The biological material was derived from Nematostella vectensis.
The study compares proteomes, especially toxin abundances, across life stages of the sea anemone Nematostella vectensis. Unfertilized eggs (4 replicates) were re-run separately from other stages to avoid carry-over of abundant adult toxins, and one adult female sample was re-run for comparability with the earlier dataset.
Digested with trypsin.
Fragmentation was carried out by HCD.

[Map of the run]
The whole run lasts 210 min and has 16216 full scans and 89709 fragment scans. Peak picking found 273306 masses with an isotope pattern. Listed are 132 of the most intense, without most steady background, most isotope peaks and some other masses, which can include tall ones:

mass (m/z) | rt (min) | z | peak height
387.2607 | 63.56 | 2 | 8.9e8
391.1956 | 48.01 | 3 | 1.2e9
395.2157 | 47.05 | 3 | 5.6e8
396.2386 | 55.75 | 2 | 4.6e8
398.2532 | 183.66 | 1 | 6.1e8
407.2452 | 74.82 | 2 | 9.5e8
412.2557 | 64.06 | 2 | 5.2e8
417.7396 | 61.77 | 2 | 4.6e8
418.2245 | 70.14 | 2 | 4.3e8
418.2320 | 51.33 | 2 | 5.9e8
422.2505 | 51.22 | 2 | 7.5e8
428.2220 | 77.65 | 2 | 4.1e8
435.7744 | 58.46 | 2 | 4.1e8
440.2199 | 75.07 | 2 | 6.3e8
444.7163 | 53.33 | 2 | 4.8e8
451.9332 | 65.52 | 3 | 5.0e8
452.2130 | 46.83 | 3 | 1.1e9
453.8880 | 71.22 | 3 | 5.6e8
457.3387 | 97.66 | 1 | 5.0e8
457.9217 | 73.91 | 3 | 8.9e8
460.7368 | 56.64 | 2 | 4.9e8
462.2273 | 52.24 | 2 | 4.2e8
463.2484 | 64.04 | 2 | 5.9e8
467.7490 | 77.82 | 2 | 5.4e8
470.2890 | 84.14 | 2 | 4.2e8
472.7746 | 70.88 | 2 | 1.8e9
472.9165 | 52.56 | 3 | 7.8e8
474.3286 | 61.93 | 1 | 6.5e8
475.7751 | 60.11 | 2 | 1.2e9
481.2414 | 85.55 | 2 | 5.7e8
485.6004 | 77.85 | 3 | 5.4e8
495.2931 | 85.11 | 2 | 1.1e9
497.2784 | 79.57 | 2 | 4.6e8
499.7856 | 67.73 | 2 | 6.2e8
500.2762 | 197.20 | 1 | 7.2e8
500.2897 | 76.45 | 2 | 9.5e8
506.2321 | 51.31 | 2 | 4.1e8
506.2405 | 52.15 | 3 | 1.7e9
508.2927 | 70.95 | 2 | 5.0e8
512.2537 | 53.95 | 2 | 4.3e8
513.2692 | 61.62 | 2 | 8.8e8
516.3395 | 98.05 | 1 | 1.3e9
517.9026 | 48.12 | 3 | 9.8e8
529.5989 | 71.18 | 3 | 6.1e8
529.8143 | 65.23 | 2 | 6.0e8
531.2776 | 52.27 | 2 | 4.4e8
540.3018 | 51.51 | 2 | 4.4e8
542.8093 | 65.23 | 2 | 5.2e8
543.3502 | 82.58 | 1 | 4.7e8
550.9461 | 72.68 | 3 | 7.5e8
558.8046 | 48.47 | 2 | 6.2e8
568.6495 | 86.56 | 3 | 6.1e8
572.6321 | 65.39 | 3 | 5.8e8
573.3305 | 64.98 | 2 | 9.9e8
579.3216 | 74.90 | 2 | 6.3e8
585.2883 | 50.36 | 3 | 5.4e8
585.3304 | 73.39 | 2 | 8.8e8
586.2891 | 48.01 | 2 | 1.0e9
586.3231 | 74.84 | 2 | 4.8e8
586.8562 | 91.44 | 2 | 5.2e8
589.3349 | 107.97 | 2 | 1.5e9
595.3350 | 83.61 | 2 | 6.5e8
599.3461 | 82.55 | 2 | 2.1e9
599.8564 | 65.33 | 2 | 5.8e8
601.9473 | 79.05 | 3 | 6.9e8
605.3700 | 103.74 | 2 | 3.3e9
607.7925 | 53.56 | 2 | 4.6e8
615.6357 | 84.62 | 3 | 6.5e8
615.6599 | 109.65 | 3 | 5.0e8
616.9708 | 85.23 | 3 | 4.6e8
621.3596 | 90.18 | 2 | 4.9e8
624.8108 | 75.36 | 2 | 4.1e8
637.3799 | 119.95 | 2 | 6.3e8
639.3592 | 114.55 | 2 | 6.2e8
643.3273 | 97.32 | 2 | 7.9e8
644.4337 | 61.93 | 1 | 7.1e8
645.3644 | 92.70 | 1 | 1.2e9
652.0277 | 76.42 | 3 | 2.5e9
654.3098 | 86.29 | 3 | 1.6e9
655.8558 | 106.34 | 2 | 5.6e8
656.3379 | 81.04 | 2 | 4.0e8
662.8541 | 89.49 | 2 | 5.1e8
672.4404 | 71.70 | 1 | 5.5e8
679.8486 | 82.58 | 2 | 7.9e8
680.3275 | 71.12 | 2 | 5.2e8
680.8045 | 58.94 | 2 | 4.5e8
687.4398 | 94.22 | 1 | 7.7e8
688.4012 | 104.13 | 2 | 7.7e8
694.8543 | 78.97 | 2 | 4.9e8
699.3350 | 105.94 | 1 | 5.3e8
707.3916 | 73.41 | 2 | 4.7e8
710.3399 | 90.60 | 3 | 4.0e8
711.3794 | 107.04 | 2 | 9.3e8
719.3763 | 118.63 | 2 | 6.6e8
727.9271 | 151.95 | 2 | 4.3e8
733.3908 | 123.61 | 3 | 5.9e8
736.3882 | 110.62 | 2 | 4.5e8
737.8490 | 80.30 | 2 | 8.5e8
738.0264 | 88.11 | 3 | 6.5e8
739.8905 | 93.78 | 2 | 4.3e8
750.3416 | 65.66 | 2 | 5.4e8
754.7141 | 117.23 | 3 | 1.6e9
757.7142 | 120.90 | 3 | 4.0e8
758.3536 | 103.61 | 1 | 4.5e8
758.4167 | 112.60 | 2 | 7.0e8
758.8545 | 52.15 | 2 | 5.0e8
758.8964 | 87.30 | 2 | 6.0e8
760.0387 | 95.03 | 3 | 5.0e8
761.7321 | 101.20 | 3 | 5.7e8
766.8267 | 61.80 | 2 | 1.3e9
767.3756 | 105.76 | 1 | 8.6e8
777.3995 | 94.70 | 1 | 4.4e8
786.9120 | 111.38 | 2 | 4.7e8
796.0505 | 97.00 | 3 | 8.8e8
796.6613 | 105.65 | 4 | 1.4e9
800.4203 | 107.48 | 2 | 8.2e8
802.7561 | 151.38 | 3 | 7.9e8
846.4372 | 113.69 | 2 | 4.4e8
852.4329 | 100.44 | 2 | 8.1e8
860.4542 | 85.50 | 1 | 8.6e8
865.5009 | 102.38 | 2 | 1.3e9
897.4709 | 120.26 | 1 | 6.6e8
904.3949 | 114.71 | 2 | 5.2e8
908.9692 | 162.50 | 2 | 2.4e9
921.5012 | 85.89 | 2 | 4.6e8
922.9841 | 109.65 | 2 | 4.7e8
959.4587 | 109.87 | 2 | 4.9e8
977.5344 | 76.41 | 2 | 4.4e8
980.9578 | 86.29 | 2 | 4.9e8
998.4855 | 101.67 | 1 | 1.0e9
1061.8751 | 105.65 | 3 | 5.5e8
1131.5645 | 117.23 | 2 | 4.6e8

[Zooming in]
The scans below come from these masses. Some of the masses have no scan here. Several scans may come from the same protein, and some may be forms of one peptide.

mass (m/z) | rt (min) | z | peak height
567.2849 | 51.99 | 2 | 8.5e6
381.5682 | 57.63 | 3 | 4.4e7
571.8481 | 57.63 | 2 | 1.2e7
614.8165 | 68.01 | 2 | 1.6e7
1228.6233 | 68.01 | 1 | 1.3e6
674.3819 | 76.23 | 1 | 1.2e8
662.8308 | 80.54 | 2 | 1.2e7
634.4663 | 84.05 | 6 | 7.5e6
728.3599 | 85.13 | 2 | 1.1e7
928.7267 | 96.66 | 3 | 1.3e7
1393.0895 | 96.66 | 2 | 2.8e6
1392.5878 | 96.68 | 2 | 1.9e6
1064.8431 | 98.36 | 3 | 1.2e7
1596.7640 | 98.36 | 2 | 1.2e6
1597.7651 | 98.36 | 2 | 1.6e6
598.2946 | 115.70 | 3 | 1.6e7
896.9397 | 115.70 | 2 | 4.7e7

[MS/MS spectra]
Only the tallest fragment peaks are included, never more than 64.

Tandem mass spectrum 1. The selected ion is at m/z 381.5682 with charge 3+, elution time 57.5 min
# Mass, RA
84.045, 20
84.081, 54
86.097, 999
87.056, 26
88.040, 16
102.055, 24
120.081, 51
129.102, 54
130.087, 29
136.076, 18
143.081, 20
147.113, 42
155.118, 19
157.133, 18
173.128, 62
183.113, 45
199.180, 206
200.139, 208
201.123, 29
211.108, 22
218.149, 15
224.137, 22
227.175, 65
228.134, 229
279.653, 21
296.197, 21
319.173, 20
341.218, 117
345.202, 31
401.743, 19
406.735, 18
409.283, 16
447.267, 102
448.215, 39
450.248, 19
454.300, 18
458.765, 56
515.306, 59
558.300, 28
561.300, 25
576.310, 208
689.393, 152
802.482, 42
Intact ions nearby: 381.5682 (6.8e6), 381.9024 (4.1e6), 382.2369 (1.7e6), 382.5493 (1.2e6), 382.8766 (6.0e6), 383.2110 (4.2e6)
Likeliest peptide: ILNLIESGRK 0.99
Fragment annotation:
147.113,y1+
447.267,y4+
224.137,y4++
576.310,y5+
689.393,y6+
345.202,y6++
802.482,y7+
401.743,y7++
458.765,y8++
515.306,y9++
227.175,b2+
341.218,b3+
454.300,b4+
129.102,y1-H2O+
130.087,y1-NH3+
558.300,y5-H2O+
279.653,y5-H2O++
450.248,y8-NH3++
199.180,a2+
200.139,internal-LN-CO
228.134,internal-LN
84.045,immonium E-H2O
84.081,immonium K-NH3
86.097,immonium L/I
87.056,immonium N
102.055,immonium E

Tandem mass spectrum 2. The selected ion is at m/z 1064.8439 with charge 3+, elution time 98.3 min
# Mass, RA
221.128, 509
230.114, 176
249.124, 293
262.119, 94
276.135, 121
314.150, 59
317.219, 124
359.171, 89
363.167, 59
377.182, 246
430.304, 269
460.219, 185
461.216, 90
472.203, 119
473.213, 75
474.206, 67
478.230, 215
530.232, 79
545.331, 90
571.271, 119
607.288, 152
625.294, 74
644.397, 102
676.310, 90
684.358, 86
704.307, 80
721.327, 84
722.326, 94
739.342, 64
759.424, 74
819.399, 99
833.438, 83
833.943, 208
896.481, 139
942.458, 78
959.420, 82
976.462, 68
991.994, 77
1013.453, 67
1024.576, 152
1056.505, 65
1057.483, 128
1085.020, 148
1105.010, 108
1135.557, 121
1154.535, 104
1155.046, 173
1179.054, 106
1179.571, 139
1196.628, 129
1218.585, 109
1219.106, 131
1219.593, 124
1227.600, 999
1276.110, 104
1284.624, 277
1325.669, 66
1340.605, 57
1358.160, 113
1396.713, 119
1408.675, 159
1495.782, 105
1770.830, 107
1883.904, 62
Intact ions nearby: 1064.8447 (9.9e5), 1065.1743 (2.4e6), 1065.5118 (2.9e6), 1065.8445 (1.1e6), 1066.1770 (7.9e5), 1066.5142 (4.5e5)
Likeliest peptide: TFQTFNPSTGEVIC(cam)DVAEGDKHDVDIAVK 0.99
Fragment annotation:
317.219,y3+
430.304,y4+
545.331,y5+
644.397,y6+
759.424,y7+
896.481,y8+
1024.576,y9+
1196.628,y11+
1325.669,y12+
1396.713,y13+
1495.782,y14+
1770.830,y16+
1883.904,y17+
942.458,y17++
991.994,y18++
1056.505,y19++
1085.020,y20++
1135.557,y21++
1179.054,y22++
1227.600,y23++
1284.624,y24++
1358.160,y25++
1408.675,y26++
249.124,b2+
377.182,b3+
478.230,b4+
625.294,b5+
739.342,b6+
1218.585,y23-H2O++
1276.110,y24-NH3++
359.171,b3-H2O+
460.219,b4-H2O+
607.288,b5-H2O+
721.327,b6-H2O+
722.326,b6-NH3+
221.128,a2+
230.114,internal-QT
262.119,internal-FN
276.135,internal-FQ
363.167,internal-TFN
472.203,internal-PSTGE
571.271,internal-PSTGEV

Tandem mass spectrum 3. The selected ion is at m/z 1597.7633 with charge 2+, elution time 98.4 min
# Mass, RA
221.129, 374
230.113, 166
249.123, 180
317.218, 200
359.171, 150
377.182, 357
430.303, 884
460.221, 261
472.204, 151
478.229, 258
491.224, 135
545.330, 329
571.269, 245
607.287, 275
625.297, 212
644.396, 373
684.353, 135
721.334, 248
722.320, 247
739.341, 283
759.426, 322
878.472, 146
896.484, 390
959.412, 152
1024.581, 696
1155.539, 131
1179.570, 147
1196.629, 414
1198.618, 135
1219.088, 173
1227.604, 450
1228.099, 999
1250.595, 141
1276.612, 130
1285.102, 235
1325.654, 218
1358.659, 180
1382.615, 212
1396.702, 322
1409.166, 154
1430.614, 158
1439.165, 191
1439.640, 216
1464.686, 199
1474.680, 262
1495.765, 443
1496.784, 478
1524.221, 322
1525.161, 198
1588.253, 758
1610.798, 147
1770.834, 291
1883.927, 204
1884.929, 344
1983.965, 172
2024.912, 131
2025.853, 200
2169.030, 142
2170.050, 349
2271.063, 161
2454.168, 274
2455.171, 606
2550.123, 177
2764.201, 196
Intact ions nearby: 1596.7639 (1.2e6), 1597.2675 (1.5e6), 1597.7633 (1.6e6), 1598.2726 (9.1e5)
Likeliest peptide: TFQTFN(deam)PSTGEVIC(cam)DVAEGDKHDVDIAVK via the M+1 peak 0.60 or TFQTFNPSTGEVIC(cam)DVAEGDKHDVDIAVK via the M+2 peak 0.30
Fragment annotation, assuming the first:
317.218,y3+
430.303,y4+
545.330,y5+
644.396,y6+
759.426,y7+
896.484,y8+
1024.581,y9+
1196.629,y11+
1325.654,y12+
1396.702,y13+
1495.765,y14+
1610.798,y15+
1770.834,y16+
1883.927,y17+
2169.030,y20+
2454.168,y23+
1227.604,y23++
1285.102,y24++
1358.659,y25++
1409.166,y26++
249.123,b2+
377.182,b3+
478.229,b4+
625.297,b5+
2550.123,b23+
2764.201,b25+
1382.615,b25++
1439.165,b26++
1474.680,b27++
1524.221,b28++
878.472,y8-H2O+
1219.088,y23-NH3++
1276.612,y24-NH3++
1464.686,y27-NH3++
359.171,b3-H2O+
460.221,b4-H2O+
607.287,b5-H2O+
722.320,b6-H2O+
1430.614,b26-NH3++
221.129,a2+
1588.253,precursor-H2O++
230.113,internal-QT
472.204,internal-PSTGE
571.269,internal-PSTGEV
1228.099,y23++ isotope
1884.929,y17+ isotope
2170.050,y20+ isotope
2455.171,y23+ isotope

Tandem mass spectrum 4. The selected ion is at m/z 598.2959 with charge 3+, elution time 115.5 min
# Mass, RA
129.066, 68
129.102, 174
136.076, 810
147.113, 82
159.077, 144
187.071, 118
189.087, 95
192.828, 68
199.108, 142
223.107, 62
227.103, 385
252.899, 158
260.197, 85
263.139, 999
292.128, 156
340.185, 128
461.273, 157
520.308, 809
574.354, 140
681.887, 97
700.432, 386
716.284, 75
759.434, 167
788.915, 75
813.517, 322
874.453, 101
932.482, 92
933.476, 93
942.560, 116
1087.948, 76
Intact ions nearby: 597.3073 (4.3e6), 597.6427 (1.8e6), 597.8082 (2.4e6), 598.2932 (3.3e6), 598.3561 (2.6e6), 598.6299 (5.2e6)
Likeliest peptide: DAYQAAGELDNALNSIK 0.90
Fragment annotation:
147.113,y1+
260.197,y2+
461.273,y4+
574.354,y5+
759.434,y7+
874.453,y8+
187.071,b2+
129.102,y1-H2O+
159.077,a2+
136.076,immonium Y

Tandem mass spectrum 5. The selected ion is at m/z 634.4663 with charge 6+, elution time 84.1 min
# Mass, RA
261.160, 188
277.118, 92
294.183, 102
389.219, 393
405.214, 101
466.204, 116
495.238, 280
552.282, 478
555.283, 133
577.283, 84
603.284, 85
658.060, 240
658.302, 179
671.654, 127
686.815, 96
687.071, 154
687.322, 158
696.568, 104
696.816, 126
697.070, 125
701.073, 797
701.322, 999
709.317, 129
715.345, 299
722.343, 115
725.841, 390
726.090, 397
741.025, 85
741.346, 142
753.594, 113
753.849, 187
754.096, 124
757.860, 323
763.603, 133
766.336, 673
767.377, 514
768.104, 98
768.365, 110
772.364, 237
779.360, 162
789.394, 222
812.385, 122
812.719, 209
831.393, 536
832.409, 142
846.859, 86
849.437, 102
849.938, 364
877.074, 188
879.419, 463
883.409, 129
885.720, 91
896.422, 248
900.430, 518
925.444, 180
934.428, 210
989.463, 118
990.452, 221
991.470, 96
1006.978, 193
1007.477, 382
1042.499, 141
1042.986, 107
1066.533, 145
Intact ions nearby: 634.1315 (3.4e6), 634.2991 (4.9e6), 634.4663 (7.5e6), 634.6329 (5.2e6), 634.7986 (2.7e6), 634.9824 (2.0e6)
Likeliest peptide: KFEFYGQVGDGHVDHAYWGRPEDMTMQRPAFK via the M+2 peak 0.99
Fragment annotation:
294.183,y2+
555.283,y9++
725.841,y12++
832.409,y14++
925.444,y15++
1006.978,y16++
671.654,y16+++
1042.499,y17++
741.025,y18+++
779.360,y19+++
812.385,y20+++
877.074,y22+++
934.428,y24+++
405.214,b3+
552.282,b4+
715.345,b5+
772.364,b6+
900.430,b7+
883.409,b7-NH3+
812.719,y20+++ isotope
1007.477,y16++ isotope

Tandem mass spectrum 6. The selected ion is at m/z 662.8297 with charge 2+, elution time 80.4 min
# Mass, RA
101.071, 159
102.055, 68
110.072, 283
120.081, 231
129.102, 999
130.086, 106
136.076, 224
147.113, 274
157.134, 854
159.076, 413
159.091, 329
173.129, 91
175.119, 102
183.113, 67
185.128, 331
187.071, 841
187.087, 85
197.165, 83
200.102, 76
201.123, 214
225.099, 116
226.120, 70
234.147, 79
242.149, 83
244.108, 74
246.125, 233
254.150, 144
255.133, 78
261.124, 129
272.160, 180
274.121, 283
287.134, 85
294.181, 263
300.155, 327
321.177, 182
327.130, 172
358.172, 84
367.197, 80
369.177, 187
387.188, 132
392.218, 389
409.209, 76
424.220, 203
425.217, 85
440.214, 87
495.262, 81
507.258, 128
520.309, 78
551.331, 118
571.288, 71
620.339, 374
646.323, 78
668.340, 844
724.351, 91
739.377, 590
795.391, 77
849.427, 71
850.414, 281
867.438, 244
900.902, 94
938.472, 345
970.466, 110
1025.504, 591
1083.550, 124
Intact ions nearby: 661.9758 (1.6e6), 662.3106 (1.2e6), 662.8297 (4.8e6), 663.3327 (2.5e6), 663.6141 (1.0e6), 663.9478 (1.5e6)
Likeliest peptide: DALSAQAPFGGYK 0.99
Fragment annotation:
147.113,y1+
367.197,y3+
424.220,y4+
571.288,y5+
668.340,y6+
739.377,y7+
867.438,y8+
938.472,y9+
1025.504,y10+
187.071,b2+
300.155,b3+
387.188,b4+
129.102,y1-H2O+
130.086,y1-NH3+
850.414,y8-NH3+
369.177,b4-H2O+
440.214,b5-H2O+
159.076,a2+
272.160,a3+
157.134,internal-AL-CO
173.129,internal-LS-CO
183.113,internal-LS-H2O
185.128,internal-AL
200.102,internal-AQ
201.123,internal-LS
287.134,internal-SAQ
358.172,internal-SAQA
101.071,immonium Q
120.081,immonium F
136.076,immonium Y

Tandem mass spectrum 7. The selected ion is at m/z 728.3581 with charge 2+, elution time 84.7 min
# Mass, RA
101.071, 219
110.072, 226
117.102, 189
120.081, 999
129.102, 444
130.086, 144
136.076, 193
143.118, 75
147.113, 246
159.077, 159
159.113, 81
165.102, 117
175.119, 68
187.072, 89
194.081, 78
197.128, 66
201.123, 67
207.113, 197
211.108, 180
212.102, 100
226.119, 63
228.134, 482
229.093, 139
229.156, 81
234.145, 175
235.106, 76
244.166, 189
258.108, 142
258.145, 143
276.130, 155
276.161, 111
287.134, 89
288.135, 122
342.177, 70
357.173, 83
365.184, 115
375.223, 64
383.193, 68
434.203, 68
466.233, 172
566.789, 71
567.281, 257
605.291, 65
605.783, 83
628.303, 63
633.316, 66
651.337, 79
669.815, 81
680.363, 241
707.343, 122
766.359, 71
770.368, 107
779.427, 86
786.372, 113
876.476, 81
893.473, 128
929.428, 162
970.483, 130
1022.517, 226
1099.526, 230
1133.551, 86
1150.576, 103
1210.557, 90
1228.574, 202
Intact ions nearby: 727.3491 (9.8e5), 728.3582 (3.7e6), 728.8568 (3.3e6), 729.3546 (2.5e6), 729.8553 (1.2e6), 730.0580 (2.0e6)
Likeliest peptide: VQEGIYDEFVEK 0.99
Fragment annotation:
147.113,y1+
375.223,y3+
651.337,y5+
766.359,y6+
929.428,y7+
1099.526,y9+
1228.574,y10+
228.134,b2+
357.173,b3+
129.102,y1-H2O+
130.086,y1-NH3+
258.145,y2-H2O+
633.316,y5-H2O+
1210.557,y10-H2O+
605.783,y10-H2O++
669.815,y11-H2O++
211.108,b2-NH3+
101.071,immonium Q
120.081,immonium F
136.076,immonium Y

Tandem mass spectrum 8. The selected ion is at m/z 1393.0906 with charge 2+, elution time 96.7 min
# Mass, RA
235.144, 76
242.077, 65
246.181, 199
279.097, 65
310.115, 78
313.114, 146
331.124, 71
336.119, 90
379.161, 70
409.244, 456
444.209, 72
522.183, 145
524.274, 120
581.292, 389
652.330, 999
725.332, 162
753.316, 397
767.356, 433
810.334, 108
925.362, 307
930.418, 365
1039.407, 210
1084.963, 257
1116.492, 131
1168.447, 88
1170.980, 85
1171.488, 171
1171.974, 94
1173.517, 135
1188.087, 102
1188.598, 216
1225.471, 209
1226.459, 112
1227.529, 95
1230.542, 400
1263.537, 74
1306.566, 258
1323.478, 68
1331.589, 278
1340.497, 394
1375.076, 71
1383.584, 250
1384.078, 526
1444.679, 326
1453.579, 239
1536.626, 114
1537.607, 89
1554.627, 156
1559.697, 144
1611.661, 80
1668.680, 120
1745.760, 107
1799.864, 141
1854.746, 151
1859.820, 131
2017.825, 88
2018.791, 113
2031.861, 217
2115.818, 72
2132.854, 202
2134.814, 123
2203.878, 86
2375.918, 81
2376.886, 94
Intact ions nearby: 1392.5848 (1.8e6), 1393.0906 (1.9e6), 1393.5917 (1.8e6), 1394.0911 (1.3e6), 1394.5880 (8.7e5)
Likeliest peptide: GDSALGDHGDNGEDLTGGWYDAGDYVK via the M+1 peak 0.99
Fragment annotation:
246.181,y2+
409.244,y3+
524.274,y4+
581.292,y5+
652.330,y6+
767.356,y7+
930.418,y8+
1116.492,y9+
1173.517,y10+
1230.542,y11+
1331.589,y12+
1444.679,y13+
1559.697,y14+
1745.760,y16+
1859.820,y17+
2031.861,y19+
1084.963,y20++
1170.980,y22++
1227.529,y23++
1306.566,y25++
331.124,b4+
444.209,b5+
753.316,b8+
810.334,b9+
925.362,b10+
1039.407,b11+
1225.471,b13+
1340.497,b14+
1453.579,b15+
1554.627,b16+
1611.661,b17+
1668.680,b18+
1854.746,b19+
2017.825,b20+
2132.854,b21+
2203.878,b22+
2375.918,b24+
242.077,b3-H2O+
313.114,b4-H2O+
1323.478,b14-NH3+
1536.626,b16-H2O+
1537.607,b16-NH3+
2115.818,b21-NH3+
1383.584,precursor-H2O++
1384.078,precursor-NH3++
279.097,internal-YD
310.115,internal-GDH
336.119,internal-GDY
1171.488,y22++ isotope

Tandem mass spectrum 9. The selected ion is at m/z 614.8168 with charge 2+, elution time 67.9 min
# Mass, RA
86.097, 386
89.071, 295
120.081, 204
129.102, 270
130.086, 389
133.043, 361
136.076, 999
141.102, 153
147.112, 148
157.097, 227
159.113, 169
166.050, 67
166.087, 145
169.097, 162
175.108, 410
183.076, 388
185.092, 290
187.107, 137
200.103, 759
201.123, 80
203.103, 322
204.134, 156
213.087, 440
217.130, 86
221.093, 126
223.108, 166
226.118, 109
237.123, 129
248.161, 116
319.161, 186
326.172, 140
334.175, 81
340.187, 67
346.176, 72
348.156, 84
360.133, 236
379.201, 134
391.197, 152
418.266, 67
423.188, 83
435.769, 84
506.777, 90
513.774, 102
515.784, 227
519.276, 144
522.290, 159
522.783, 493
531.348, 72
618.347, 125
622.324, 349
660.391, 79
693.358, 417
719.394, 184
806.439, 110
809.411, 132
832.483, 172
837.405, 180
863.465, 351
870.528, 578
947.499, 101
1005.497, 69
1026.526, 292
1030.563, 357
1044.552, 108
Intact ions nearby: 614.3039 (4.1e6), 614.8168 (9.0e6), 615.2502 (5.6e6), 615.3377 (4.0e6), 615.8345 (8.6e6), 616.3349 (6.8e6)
Likeliest peptide: TTYGLAGSVMTK 0.99
Fragment annotation:
147.112,y1+
248.161,y2+
379.201,y3+
622.324,y6+
693.358,y7+
806.439,y8+
863.465,y9+
1026.526,y10+
513.774,y10++
203.103,b2+
423.188,b4+
129.102,y1-H2O+
130.086,y1-NH3+
185.092,b2-H2O+
348.156,b3-H2O+
175.108,a2+
334.175,internal-YGL
86.097,immonium L/I
136.076,immonium Y

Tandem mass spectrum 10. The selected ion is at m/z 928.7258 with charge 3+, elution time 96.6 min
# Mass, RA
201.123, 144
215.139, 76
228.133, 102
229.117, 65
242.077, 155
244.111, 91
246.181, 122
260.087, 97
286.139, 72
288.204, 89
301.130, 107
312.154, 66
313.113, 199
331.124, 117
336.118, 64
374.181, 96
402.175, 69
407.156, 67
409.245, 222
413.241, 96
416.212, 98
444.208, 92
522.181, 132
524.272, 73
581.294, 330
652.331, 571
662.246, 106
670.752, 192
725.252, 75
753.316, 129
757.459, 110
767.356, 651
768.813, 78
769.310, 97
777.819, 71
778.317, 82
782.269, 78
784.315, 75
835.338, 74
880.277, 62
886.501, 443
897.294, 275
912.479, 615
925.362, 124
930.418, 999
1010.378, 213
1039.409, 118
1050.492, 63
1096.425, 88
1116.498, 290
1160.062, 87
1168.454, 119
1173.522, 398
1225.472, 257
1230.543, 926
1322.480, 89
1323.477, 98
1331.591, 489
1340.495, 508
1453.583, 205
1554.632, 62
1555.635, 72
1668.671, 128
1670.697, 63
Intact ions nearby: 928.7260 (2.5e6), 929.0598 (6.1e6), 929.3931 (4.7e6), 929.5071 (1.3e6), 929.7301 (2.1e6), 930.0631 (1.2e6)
Likeliest peptide: GDSALGDHGDNGEDLTGGWYDAGDYVK 0.99
Fragment annotation:
246.181,y2+
409.245,y3+
524.272,y4+
581.294,y5+
652.331,y6+
767.356,y7+
930.418,y8+
1116.498,y9+
1173.522,y10+
1230.543,y11+
1331.591,y12+
260.087,b3+
331.124,b4+
444.208,b5+
753.316,b8+
925.362,b10+
1039.409,b11+
1096.425,b12+
1225.472,b13+
1340.495,b14+
670.752,b14++
1453.583,b15+
1554.632,b16+
777.819,b16++
1668.671,b18+
242.077,b3-H2O+
313.113,b4-H2O+
1322.480,b14-H2O+
1323.477,b14-NH3+
662.246,b14-NH3++
768.813,b16-H2O++
769.310,b16-NH3++
416.212,a5+
201.123,internal-DL-CO
215.139,internal-LT
229.117,internal-DL
286.139,internal-LGD
301.130,internal-GGW
336.118,internal-GDY
402.175,internal-TGGW
407.156,internal-YDAG
778.317,b16++ isotope
1555.635,b16+ isotope

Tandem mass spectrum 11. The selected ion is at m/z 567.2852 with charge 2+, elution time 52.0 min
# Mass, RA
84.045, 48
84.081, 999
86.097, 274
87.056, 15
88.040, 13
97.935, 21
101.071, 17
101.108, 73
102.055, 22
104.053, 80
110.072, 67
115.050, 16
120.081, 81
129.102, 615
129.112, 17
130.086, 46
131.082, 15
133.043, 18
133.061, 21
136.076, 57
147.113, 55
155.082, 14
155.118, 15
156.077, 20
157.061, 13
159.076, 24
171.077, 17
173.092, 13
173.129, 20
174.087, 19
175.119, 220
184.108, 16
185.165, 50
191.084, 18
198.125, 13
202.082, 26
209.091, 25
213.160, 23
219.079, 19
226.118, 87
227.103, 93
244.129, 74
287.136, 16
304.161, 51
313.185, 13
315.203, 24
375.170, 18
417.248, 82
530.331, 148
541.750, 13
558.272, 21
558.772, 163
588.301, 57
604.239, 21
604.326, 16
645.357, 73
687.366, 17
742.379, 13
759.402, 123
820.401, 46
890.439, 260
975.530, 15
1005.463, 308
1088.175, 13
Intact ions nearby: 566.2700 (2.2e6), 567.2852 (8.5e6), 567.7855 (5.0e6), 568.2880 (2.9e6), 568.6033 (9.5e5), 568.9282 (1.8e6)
Likeliest peptide: KDMNDIIER 0.99
Fragment annotation:
175.119,y1+
304.161,y2+
417.248,y3+
530.331,y4+
645.357,y5+
759.402,y6+
890.439,y7+
1005.463,y8+
244.129,b2+
375.170,b3+
604.239,b5+
287.136,y2-NH3+
742.379,y6-NH3+
226.118,b2-H2O+
227.103,b2-NH3+
101.108,a1+
558.772,precursor-NH3++
84.045,immonium E-H2O
84.081,immonium K-NH3
86.097,immonium L/I
87.056,immonium N
88.040,immonium D
102.055,immonium E
104.053,immonium M
129.112,immonium R

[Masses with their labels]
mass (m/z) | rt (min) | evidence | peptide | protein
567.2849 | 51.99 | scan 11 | KDMNDIIER | Aldehyde dehydrogenase domain-containing protein (A7RLS5)
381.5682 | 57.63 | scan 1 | ILNLIESGRK | Aldehyde dehydrogenase domain-containing protein (A7RLS5)
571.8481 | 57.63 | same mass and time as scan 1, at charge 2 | ILNLIESGRK | Aldehyde dehydrogenase domain-containing protein (A7RLS5)
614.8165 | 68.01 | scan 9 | TTYGLAGSVMTK | Aldehyde dehydrogenase domain-containing protein (A7RLS5)
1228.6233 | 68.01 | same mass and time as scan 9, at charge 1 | TTYGLAGSVMTK | Aldehyde dehydrogenase domain-containing protein (A7RLS5)
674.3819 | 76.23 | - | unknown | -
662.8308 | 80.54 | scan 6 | DALSAQAPFGGYK | Aldehyde dehydrogenase domain-containing protein (A7RLS5)
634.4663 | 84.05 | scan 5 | KFEFYGQVGDGHVDHAYWGRPEDMTMQRPAFK via the M+2 peak | Endoglucanase (A7RJE2)
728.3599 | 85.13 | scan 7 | VQEGIYDEFVEK | Aldehyde dehydrogenase domain-containing protein (A7RLS5)
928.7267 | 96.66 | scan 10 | GDSALGDHGDNGEDLTGGWYDAGDYVK | Endoglucanase (A7RJE2)
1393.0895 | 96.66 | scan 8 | GDSALGDHGDNGEDLTGGWYDAGDYVK via the M+1 peak | Endoglucanase (A7RJE2)
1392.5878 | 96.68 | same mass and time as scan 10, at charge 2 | GDSALGDHGDNGEDLTGGWYDAGDYVK | Endoglucanase (A7RJE2)
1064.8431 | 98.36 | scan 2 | TFQTFNPSTGEVIC(cam)DVAEGDKHDVDIAVK | Aldehyde dehydrogenase domain-containing protein (A7RLS5)
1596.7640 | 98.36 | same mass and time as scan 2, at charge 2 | TFQTFNPSTGEVIC(cam)DVAEGDKHDVDIAVK | Aldehyde dehydrogenase domain-containing protein (A7RLS5)
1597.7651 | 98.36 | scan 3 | TFQTFN(deam)PSTGEVIC(cam)DVAEGDKHDVDIAVK via the M+1 peak (uncertain) | Aldehyde dehydrogenase domain-containing protein (A7RLS5)
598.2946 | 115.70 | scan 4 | DAYQAAGELDNALNSIK | Endoglucanase (A7RJE2)
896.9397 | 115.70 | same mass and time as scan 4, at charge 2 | DAYQAAGELDNALNSIK | Endoglucanase (A7RJE2)

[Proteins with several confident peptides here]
- Scans 1, 2, 3, 6, 7, 9 and 11: 6 peptides of Aldehyde dehydrogenase domain-containing protein (NEMVEDRAFT_v1g179476, A7RLS5). These scans cover residues 59-87, 333-344, 376-385, 434-442, 446-457 and 480-492 of its 523 residues.
- Scans 4, 5, 8 and 10: 3 peptides of Endoglucanase (NEMVEDRAFT_v1g83869, A7RJE2). These scans cover residues 32-58, 79-95 and 108-139 of its 432 residues.